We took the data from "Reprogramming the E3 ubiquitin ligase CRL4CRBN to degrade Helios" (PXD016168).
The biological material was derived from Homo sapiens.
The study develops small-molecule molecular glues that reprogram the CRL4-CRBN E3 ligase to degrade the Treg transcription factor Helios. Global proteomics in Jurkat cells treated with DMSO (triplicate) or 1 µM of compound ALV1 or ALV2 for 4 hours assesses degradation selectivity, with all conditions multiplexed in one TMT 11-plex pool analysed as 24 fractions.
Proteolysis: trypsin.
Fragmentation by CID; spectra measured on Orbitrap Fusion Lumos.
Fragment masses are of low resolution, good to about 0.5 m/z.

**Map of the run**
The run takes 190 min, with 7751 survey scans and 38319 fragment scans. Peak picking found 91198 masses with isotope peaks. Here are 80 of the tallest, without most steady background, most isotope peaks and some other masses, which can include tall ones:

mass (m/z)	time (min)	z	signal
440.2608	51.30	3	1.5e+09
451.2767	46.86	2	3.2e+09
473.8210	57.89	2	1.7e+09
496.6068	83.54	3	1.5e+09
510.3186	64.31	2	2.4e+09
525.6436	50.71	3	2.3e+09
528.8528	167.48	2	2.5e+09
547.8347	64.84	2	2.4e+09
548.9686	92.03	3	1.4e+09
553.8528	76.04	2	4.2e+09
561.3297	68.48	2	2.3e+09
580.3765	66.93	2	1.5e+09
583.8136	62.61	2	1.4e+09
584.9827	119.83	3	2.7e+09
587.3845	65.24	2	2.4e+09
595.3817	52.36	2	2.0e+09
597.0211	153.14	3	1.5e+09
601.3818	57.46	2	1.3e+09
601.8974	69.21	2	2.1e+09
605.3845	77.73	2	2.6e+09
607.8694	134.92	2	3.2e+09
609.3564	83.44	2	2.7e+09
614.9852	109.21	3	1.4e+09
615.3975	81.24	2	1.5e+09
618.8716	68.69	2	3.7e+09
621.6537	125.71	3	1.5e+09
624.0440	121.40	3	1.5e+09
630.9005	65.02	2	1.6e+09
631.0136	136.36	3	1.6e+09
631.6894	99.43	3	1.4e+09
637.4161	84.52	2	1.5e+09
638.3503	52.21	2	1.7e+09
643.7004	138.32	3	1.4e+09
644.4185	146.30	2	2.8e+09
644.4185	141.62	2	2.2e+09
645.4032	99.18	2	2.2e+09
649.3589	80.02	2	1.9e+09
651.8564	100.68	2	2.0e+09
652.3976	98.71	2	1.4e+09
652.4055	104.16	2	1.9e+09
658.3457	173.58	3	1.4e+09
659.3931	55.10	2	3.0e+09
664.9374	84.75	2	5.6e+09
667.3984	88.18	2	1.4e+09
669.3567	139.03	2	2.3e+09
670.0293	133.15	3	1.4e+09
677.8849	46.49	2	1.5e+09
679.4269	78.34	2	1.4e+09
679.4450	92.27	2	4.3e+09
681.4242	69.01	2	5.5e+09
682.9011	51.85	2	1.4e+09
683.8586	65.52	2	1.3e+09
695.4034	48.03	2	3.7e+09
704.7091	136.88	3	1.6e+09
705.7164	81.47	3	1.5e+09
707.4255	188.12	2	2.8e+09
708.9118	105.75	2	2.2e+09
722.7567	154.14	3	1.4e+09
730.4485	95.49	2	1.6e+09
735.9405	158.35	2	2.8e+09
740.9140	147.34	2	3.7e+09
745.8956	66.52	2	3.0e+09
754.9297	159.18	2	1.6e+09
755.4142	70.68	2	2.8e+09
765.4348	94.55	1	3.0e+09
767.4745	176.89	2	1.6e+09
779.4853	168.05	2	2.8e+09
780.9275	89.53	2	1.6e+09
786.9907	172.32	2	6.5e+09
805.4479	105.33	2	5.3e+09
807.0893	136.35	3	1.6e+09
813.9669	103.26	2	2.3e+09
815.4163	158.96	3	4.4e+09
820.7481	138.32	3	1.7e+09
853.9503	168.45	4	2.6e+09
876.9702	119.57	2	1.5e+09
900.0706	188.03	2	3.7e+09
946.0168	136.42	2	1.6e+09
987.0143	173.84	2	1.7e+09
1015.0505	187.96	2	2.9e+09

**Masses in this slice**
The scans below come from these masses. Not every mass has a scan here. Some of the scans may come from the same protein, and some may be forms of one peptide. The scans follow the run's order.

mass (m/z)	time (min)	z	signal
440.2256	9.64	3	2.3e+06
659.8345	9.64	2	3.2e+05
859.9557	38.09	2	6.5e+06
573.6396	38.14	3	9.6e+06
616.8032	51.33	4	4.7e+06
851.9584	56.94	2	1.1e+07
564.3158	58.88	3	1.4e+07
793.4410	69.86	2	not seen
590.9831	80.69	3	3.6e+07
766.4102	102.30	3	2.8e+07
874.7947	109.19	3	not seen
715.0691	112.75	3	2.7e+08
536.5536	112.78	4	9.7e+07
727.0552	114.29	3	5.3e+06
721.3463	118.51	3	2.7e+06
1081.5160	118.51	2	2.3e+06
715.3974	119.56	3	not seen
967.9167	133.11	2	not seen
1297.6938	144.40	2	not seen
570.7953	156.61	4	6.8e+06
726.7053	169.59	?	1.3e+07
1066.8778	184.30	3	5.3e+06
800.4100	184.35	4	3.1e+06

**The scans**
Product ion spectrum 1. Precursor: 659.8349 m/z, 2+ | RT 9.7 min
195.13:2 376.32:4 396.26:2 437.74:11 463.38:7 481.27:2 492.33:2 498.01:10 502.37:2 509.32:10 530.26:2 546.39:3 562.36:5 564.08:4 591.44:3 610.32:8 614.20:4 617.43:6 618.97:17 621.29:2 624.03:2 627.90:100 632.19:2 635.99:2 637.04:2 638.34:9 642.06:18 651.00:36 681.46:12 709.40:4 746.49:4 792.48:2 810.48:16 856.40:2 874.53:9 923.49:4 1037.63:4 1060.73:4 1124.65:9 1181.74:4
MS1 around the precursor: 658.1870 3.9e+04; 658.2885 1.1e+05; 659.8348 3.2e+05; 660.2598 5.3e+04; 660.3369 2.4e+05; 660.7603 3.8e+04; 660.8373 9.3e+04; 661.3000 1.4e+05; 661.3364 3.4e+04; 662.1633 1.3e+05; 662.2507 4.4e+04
Peak labels: {"b2": 195.13, "y1": 376.32, "b4": 396.26, "y2": 463.38, "a5": 481.27, "b5-NH3": 492.33, "b5": 509.32, "y9++": 591.44, "y3": 610.32, "b6-NH3": 621.29, "b6": 638.34, "p-H2O++": 651.00, "y4": 681.46, "b7": 709.40, "y5-H2O": 792.48, "y5": 810.48, "b8": 856.40, "y6": 923.49, "y7": 1037.63, "y8": 1124.65, "y9": 1181.74}
First choice: HGSNIEAM(+15.99)SK(+229.16) (almost certain, 99%)
Protein: Acetyl-CoA acetyltransferase, cytosolic (ACAT2, Q9BWD1)

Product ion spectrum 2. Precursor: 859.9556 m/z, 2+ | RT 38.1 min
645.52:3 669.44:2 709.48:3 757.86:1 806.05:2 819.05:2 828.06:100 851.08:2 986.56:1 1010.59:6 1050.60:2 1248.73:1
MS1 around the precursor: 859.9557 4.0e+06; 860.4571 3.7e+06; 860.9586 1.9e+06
Peak labels: {"b5": 669.44, "y4": 709.48, "p-H2O++": 851.08, "b8": 1010.59, "y7": 1050.60, "y9": 1248.73}
First choice: (+229.16)-GPSPTPEDVSM(+15.99)K(+229.16) (highly likely, 90%)
Protein: G2/mitotic-specific cyclin-B2 (CCNB2, O95067)

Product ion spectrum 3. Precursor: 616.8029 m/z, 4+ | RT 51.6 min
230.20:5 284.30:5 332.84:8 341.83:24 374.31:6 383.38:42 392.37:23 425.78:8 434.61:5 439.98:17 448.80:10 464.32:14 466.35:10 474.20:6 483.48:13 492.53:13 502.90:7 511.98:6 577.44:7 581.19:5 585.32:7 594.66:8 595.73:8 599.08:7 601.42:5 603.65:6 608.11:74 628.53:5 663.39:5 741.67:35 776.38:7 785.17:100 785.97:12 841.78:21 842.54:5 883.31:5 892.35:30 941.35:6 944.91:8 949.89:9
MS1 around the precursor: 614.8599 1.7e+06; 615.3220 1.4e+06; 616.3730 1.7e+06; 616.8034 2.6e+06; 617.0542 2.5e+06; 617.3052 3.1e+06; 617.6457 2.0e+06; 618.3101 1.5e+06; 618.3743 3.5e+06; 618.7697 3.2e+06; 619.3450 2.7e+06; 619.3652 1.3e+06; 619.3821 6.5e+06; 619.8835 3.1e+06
Peak labels: {"b3++": 284.30, "b4++": 341.83, "y10-H2O+++ or b5-H2O++": 383.38, "b5++": 392.37, "b6-H2O++": 439.98, "b6++": 448.80, "y4": 464.32, "b2": 466.35, "b7-H2O++": 483.48, "b7++": 492.53, "y5": 577.44, "y11++": 663.39, "y13++": 741.67, "y14++": 785.17, "y15++": 841.78, "y16++": 892.35, "b15++": 944.91, "y17++": 949.89}
First choice: (+229.16)-VHTDTLSGVC(+57.02)HSC(+57.02)GFISTTR (almost certain, 99%)
Protein: Zinc finger protein ZFPM1 (ZFPM1, Q8IX07)

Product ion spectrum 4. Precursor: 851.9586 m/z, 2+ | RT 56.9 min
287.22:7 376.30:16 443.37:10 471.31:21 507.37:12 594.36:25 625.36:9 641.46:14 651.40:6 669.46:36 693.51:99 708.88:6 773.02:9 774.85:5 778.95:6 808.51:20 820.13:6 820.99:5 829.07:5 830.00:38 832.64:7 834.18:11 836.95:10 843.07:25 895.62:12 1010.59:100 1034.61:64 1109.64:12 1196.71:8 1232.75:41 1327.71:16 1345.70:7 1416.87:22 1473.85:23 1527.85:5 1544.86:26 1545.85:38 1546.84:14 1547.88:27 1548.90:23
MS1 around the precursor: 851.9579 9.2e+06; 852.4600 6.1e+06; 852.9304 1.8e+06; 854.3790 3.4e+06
Against scan 2, the neutral mass is about 15.99 Da lighter. The peaks in common include scan 2's b5 and b8. Shifted by that mass: that scan's y4 to 693.51, y7 to 1034.61, y9 to 1232.75.
Peak labels: {"b1": 287.22, "y1": 376.30, "a3": 443.37, "b3": 471.31, "y2": 507.37, "y3": 594.36, "a5": 641.46, "b5-H2O": 651.40, "b5": 669.46, "y4": 693.51, "y11++": 708.88, "y5": 808.51, "p-H2O++": 843.07, "b7": 895.62, "b8": 1010.59, "y7": 1034.61, "b9": 1109.64, "b10": 1196.71, "y9": 1232.75, "b11": 1327.71, "y11": 1416.87}
First choice: (+229.16)-GPSPTPEDVSMK(+229.16) (almost certain, 99%)
Protein: G2/mitotic-specific cyclin-B2 (CCNB2, O95067)

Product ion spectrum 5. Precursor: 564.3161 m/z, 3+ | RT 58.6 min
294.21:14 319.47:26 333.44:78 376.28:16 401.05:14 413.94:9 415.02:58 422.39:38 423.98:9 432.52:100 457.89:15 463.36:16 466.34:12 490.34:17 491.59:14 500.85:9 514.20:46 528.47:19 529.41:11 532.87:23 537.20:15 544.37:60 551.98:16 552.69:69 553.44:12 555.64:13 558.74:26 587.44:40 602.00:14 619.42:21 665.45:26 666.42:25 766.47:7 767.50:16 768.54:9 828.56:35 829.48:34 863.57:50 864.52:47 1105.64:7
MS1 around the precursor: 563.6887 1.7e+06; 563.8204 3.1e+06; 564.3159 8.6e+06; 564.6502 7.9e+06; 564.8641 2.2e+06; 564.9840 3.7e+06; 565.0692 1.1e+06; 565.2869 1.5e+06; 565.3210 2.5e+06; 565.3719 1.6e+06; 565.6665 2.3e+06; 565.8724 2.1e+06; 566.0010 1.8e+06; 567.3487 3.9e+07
Peak labels: {"b4++": 333.44, "y1": 376.28, "b5++": 415.02, "y5++": 432.52, "b6++": 463.36, "y2": 490.34, "y6++": 514.20, "b7++": 537.20, "p-H2O+++": 558.74, "y3": 619.42, "b4": 665.45, "y4": 766.47, "b5": 828.56, "y5": 863.57}
First choice: (+229.16)-AQVHYPFENK(+229.16) (almost certain, 99%)
Protein: Isoleucine--tRNA ligase, cytoplasmic (IARS1, P41252)

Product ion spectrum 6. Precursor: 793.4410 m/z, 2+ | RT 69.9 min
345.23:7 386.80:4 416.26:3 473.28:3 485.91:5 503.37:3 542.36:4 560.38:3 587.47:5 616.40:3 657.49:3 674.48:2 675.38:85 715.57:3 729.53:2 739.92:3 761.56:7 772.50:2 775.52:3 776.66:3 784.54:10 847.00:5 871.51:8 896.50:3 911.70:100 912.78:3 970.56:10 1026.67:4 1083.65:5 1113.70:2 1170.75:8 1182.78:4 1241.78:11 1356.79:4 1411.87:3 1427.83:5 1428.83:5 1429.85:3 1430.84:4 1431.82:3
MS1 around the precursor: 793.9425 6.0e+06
Peak labels: {"b1": 345.23, "b2": 416.26, "b3": 473.28, "y5": 503.37, "b4-H2O": 542.36, "b4": 560.38, "y6": 616.40, "b5-H2O": 657.49, "b5": 675.38, "y7": 715.57, "b6": 772.50, "p-H2O++": 784.54, "b7": 871.51, "y9": 911.70, "y9 iso1": 912.78, "b8": 970.56, "y10": 1026.67, "b9": 1083.65, "y11": 1113.70, "y12": 1170.75, "b10": 1182.78, "y13": 1241.78, "b13": 1411.87}
First choice: (+229.16)-N(+0.98)AGSDPVVIVSAAR (almost certain, 99%)
Protein: Acetyl-CoA acetyltransferase, cytosolic (ACAT2, Q9BWD1)

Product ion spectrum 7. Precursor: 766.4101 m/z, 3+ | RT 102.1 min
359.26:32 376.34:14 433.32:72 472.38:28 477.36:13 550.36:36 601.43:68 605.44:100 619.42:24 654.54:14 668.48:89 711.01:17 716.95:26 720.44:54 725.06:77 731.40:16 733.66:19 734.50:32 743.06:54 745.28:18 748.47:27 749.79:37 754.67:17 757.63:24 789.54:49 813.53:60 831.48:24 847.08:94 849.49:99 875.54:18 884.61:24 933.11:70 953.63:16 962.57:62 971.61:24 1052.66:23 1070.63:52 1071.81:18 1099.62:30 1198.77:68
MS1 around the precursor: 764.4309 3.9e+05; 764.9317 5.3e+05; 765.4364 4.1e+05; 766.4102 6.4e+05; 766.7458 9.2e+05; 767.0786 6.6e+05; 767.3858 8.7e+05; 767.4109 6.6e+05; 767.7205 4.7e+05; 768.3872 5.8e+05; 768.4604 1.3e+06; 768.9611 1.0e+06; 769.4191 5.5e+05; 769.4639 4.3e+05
Peak labels: {"y1": 376.34, "y2": 433.32, "y8++": 550.36, "y4": 605.44, "b10++": 668.48, "y5": 720.44, "b11++": 725.06, "y12++": 743.06, "b12++": 789.54, "b5": 813.53, "y6-H2O": 831.48, "b13++": 847.08, "y6": 849.49, "b14++": 875.54, "b6": 884.61, "b15++": 933.11, "b7-H2O": 953.63, "y7": 962.57, "b7": 971.61, "b8-H2O": 1052.66, "b8": 1070.63, "b8 iso1": 1071.81, "y8": 1099.62, "b9": 1198.77}
First choice: (+229.16)-QLNLDASVQHLEDGDGK(+229.16) (almost certain, 99%)
Protein: tRNA-splicing endonuclease subunit Sen54 (TSEN54, Q7Z6J9)

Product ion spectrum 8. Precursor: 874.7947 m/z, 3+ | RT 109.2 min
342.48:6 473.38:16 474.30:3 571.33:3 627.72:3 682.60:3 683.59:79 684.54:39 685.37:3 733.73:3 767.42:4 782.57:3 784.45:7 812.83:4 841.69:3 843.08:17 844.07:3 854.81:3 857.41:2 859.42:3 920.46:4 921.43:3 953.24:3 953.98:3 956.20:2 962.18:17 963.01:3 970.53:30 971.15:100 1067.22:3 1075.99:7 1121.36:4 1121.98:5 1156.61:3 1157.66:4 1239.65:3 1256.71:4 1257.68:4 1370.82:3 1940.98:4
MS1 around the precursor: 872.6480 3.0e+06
Peak labels: {"y4++": 342.48, "y2": 473.38, "y2 iso1": 474.30, "y4": 683.59, "y4 iso1": 684.54, "b8-NH3": 767.42, "y5": 782.57, "b8": 784.45, "y13++": 812.83, "b19++": 970.53, "b12": 1157.66, "b13-NH3": 1239.65, "b13": 1256.71, "b13 iso1": 1257.68}
First choice: NANVQDAATNSAVLNENNVPLPK(+229.16) (highly likely, 90%)
Protein: Band 4.1-like protein 5 (EPB41L5, Q9HCM4)

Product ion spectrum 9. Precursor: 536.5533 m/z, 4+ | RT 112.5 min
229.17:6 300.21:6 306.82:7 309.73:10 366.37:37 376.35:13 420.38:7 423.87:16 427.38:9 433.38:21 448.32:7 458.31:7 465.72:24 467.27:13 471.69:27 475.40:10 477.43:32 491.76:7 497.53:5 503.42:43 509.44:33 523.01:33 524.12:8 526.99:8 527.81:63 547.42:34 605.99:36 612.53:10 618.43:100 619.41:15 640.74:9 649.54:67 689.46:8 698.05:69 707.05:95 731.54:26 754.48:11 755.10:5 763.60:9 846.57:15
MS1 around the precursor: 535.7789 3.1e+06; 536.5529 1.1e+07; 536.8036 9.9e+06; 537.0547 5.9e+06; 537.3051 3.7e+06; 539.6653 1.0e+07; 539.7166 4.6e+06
Peak labels: {"y3++": 306.82, "b4++": 309.73, "y1": 376.35, "b6++": 423.87, "y9+++": 433.38, "b2": 448.32, "b7++": 467.27, "y10+++": 471.69, "y2": 475.40, "y6++": 477.43, "y11+++": 509.44, "b8-H2O++": 523.01, "b3": 547.42, "y8++": 605.99, "y3": 612.53, "b4": 618.43, "b4 iso1": 619.41, "y9++": 649.54, "y10++": 707.05, "b5": 731.54, "y11-H2O++": 754.48, "y11++": 763.60, "b6": 846.57}
First choice: (+229.16)-FAVALDSEQNNIHVK(+229.16) (almost certain, 99%)
Protein: Transcription elongation factor SPT5 (SUPT5H, O00267)

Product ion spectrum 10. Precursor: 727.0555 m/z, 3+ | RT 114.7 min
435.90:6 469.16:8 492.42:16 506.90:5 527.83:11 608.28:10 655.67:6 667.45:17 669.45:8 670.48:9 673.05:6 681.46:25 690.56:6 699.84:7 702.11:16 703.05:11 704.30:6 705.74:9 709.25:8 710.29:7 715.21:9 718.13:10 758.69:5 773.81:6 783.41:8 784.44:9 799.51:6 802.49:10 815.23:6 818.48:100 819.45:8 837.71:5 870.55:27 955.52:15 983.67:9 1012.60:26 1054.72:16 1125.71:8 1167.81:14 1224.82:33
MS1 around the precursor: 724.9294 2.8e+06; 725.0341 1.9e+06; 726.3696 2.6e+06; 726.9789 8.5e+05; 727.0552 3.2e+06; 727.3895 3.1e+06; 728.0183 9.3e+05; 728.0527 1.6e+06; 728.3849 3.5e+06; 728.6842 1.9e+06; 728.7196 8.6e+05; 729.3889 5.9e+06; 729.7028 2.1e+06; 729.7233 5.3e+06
Peak labels: {"b8++": 492.42, "y10++": 506.90, "y6": 608.28, "y13++": 655.67, "b4-H2O": 667.45, "b12++": 681.46, "y7-NH3": 704.30, "b6": 799.51, "b15++": 815.23, "y8": 818.48, "y8 iso1": 819.45, "b7": 870.55, "y9": 955.52, "b8": 983.67, "y10": 1012.60, "b9": 1054.72, "y11": 1125.71, "b10": 1167.81, "b11": 1224.82}
First choice: (+229.16)-VNIEGGAIALGHPLGASGC(+57.02)R(+0.98) (less likely, 30%)
Protein: Acetyl-CoA acetyltransferase, cytosolic (ACAT2, Q9BWD1), if the peptide is right

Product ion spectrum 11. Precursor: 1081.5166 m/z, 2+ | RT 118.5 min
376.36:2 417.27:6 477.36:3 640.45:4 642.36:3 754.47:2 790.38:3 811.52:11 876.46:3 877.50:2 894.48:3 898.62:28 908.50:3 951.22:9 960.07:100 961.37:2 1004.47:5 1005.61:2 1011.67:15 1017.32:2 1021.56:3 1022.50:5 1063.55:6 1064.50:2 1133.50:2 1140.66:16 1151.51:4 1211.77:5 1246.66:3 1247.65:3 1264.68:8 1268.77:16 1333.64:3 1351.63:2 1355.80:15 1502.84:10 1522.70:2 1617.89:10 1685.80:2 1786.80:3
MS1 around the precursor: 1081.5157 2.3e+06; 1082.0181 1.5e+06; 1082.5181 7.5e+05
Peak labels: {"y1": 376.36, "y2": 477.36, "y3": 640.45, "b6-H2O": 642.36, "y4": 754.47, "b7-NH3": 790.38, "y5": 811.52, "b8-H2O": 876.46, "b8": 894.48, "y6": 898.62, "y16-H2O++": 951.22, "y16++": 960.07, "b10-H2O": 1004.47, "y7": 1011.67, "b10": 1022.50, "b11-H2O": 1133.50, "y8": 1140.66, "b11": 1151.51, "y9": 1211.77, "b12-H2O": 1246.66, "b12": 1264.68, "y10": 1268.77, "b13-H2O": 1333.64, "b13": 1351.63, "y11": 1355.80, "y12": 1502.84, "b15": 1522.70, "y13": 1617.89, "b16": 1685.80, "b17": 1786.80}
First choice: ENPGFDFSGAEISGNYTK(+229.16) (almost certain, 99%)
Protein: NudC domain-containing protein 2 (NUDCD2, Q8WVJ2)

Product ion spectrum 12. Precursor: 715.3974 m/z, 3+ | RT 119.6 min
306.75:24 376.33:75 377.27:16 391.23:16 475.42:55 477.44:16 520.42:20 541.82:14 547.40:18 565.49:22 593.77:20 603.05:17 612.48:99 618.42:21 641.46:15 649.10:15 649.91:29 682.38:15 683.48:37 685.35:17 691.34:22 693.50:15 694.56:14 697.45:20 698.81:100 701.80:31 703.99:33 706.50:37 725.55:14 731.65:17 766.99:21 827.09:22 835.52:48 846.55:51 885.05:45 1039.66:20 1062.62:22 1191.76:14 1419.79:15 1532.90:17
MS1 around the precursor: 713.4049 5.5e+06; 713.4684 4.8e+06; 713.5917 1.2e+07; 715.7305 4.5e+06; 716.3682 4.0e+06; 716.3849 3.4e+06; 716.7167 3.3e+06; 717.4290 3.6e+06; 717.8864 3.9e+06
Compared with scan 9, the neutral mass is about 0.99 Da heavier. Recurring here: that scan's b5, b6, y1, y2, y3, y3++, y6++ and y9++.
Peak labels: {"y3++": 306.75, "y1": 376.33, "y2": 475.42, "y6++": 477.44, "y7++": 541.82, "b3": 547.40, "y3": 612.48, "b4": 618.42, "y9++": 649.91, "y4": 725.55, "b5": 731.65, "b12++": 766.99, "b13++": 835.52, "b6": 846.55, "b8": 1062.62, "b9": 1191.76, "b11": 1419.79, "b12": 1532.90}
First choice: (+229.16)-FAVALDSEQ(+0.98)NNIHVK(+229.16) (about even, 60%) / (+229.16)-FAVALDSEQNN(+0.98)IHVK(+229.16) (less likely, 35%) / (+229.16)-FAVALDSEQN(+0.98)NIHVK(+229.16) (less likely, 5%)
Protein: Transcription elongation factor SPT5 (SUPT5H, O00267)

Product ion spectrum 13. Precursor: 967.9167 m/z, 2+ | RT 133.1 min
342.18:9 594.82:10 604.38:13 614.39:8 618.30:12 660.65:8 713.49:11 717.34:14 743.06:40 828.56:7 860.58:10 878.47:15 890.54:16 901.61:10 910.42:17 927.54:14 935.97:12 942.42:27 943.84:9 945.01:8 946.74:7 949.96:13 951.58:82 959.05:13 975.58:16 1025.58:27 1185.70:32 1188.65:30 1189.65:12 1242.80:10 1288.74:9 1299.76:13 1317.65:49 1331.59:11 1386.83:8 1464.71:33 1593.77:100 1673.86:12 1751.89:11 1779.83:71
Peak labels: {"y2": 342.18, "b4": 604.38, "y4": 618.30, "b7-H2O": 860.58, "b7": 878.47, "y6": 910.42, "p-H2O++": 959.05, "b8": 1025.58, "b9": 1188.65, "b9 iso1": 1189.65, "b10-H2O": 1299.76, "b10": 1317.65, "y10": 1331.59, "b11": 1464.71, "b12": 1593.77, "b13": 1779.83}
First choice: (+229.16)-TSGEGGC(+57.02)FYEFEWH (almost certain, 99%)
Protein: Cation-independent mannose-6-phosphate receptor (IGF2R, P11717)

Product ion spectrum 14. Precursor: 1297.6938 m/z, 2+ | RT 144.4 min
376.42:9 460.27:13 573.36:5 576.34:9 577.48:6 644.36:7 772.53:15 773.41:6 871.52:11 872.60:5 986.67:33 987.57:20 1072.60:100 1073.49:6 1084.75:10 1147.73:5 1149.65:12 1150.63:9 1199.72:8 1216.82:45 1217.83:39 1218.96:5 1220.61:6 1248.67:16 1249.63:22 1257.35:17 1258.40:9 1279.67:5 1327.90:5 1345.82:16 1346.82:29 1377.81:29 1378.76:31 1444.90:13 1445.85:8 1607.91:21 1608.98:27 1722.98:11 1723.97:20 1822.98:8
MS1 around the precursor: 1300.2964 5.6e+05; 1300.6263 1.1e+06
Peak labels: {"y1": 376.42, "b2": 460.27, "b3": 573.36, "y3": 576.34, "b4": 644.36, "b5": 772.53, "b5 iso1": 773.41, "b6": 871.52, "b6 iso1": 872.60, "b7": 986.67, "b7 iso1": 987.57, "b8": 1149.65, "b8 iso1": 1150.63, "y9-NH3": 1199.72, "y9": 1216.82, "y9 iso1": 1217.83, "a9": 1220.61, "b9": 1248.67, "y10-H2O": 1327.90, "y10": 1345.82, "b10": 1377.81, "b10 iso1": 1378.76, "y11": 1444.90, "y11 iso1": 1445.85, "y12": 1607.91, "y13": 1722.98}
First choice: (+229.16)-DDIAQVDYVEPSQNTISLK(+229.16) selected as M+1 (almost certain, 99%)
Protein: Transcription elongation factor SPT5 (SUPT5H, O00267)

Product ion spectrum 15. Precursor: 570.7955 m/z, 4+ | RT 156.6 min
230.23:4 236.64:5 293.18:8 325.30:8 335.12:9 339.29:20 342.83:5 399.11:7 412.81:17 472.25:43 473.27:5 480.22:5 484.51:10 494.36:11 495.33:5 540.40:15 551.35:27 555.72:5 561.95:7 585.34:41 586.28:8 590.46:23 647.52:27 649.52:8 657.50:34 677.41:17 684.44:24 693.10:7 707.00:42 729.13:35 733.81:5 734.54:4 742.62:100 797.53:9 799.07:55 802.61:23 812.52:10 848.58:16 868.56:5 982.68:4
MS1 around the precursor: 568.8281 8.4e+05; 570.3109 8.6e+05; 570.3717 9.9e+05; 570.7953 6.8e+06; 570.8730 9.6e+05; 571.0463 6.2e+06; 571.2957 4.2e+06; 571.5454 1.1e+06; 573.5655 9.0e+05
Peak labels: {"y3++": 236.64, "y4++": 293.18, "y2": 335.12, "b3++": 339.29, "y5++": 342.83, "b4++": 412.81, "y3": 472.25, "y3 iso1": 473.27, "y8++": 484.51, "b5++": 494.36, "b2": 540.40, "b6++": 551.35, "y4": 585.34, "y4 iso1": 586.28, "y10++": 590.46, "y11++": 647.52, "b14+++ or a3": 649.52, "b8++": 657.50, "b3": 677.41, "y5": 684.44, "b9++": 707.00, "y12++": 729.13, "b10++": 742.62, "y6": 797.53, "b11++": 799.07, "y13++": 802.61, "b12++": 848.58, "y7": 868.56}
First choice: (+229.16)-YFHFYNPDVALVLHC(+57.02)R (almost certain, 99%)
Protein: Spatacsin (SPG11, Q96JI7)

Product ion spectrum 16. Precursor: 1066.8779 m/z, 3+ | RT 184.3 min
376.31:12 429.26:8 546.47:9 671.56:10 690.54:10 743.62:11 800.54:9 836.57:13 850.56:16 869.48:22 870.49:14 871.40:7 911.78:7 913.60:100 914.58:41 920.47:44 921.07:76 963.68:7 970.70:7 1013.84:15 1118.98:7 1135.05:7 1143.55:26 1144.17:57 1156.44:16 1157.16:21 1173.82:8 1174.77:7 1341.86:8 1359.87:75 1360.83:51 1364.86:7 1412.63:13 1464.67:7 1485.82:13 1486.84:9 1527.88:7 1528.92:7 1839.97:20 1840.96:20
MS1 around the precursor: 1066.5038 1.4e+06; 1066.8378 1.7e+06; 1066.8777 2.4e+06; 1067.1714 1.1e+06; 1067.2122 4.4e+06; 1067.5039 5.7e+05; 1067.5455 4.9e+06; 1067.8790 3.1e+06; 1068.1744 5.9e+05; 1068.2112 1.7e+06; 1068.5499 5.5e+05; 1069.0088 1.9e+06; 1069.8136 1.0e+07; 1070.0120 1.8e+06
Peak labels: {"y1": 376.31, "b2": 429.26, "y3": 546.47, "y5": 690.54, "y11++ or b6": 743.62, "b7": 800.54, "y12++": 836.57, "y6": 850.56, "b8": 913.60, "b8 iso1": 914.58, "y14++": 920.47, "y7": 963.68, "y16++": 1013.84, "b19++": 1118.98, "y18++": 1143.55, "b10": 1173.82, "b10 iso1": 1174.77, "b12-H2O": 1341.86, "b12": 1359.87, "b12 iso1": 1360.83, "y11": 1485.82, "y11 iso1": 1486.84, "b14": 1527.88, "b14 iso1": 1528.92, "y14": 1839.97, "y14 iso1": 1840.96}
First choice: (+229.16)-QASVGAGIPYSVPAWSC(+57.02)QM(+15.99)IC(+57.02)GSGLK(+229.16) (almost certain, 99%)
Protein: Acetyl-CoA acetyltransferase, cytosolic (ACAT2, Q9BWD1)

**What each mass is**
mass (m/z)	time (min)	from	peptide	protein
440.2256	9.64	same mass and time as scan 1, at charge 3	HGSNIEAM(+15.99)SK(+229.16)	ACAT2
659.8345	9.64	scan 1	HGSNIEAM(+15.99)SK(+229.16)	ACAT2
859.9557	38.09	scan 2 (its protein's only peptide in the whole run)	(+229.16)-GPSPTPEDVSM(+15.99)K(+229.16)	CCNB2 (rests on one peptide)
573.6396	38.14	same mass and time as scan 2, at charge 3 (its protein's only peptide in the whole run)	(+229.16)-GPSPTPEDVSM(+15.99)K(+229.16)	CCNB2 (rests on one peptide)
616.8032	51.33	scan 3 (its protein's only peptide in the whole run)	(+229.16)-VHTDTLSGVC(+57.02)HSC(+57.02)GFISTTR	ZFPM1 (rests on one peptide)
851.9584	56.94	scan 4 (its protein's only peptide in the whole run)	(+229.16)-GPSPTPEDVSMK(+229.16)	CCNB2 (rests on one peptide)
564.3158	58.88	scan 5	(+229.16)-AQVHYPFENK(+229.16)	IARS1
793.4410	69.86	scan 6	(+229.16)-N(+0.98)AGSDPVVIVSAAR	ACAT2
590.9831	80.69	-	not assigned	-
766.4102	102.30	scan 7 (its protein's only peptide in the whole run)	(+229.16)-QLNLDASVQHLEDGDGK(+229.16)	TSEN54 (rests on one peptide)
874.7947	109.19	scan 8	NANVQDAATNSAVLNENNVPLPK(+229.16)	EPB41L5
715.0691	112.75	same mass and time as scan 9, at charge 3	(+229.16)-FAVALDSEQNNIHVK(+229.16)	SUPT5H
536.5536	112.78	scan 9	(+229.16)-FAVALDSEQNNIHVK(+229.16)	SUPT5H
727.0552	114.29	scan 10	(+229.16)-VNIEGGAIALGHPLGASGC(+57.02)R(+0.98) (only a guess)	ACAT2, if the peptide is right
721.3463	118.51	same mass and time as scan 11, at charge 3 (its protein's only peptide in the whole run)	ENPGFDFSGAEISGNYTK(+229.16)	NUDCD2 (rests on one peptide)
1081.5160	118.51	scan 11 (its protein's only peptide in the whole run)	ENPGFDFSGAEISGNYTK(+229.16)	NUDCD2 (rests on one peptide)
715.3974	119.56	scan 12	(+229.16)-FAVALDSEQ(+0.98)NNIHVK(+229.16) (site uncertain)	SUPT5H
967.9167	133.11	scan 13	(+229.16)-TSGEGGC(+57.02)FYEFEWH	IGF2R
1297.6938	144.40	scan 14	(+229.16)-DDIAQVDYVEPSQNTISLK(+229.16) selected as M+1	SUPT5H
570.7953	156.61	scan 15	(+229.16)-YFHFYNPDVALVLHC(+57.02)R	SPG11
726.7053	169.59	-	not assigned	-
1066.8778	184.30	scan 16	(+229.16)-QASVGAGIPYSVPAWSC(+57.02)QM(+15.99)IC(+57.02)GSGLK(+229.16)	ACAT2
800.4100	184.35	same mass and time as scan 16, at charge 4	(+229.16)-QASVGAGIPYSVPAWSC(+57.02)QM(+15.99)IC(+57.02)GSGLK(+229.16)	ACAT2

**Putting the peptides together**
- Scans 1, 6 and 16: 3 peptides of Acetyl-CoA acetyltransferase, cytosolic (ACAT2, Q9BWD1). These scans cover residues 2-15, 72-97 and 224-233 of its 397 residues. Scan 10 may belong here too.
- Scans 9, 12 and 14: 2 peptides of Transcription elongation factor SPT5 (SUPT5H, O00267). These scans cover residues 288-306 and 583-597 of its 1087 residues.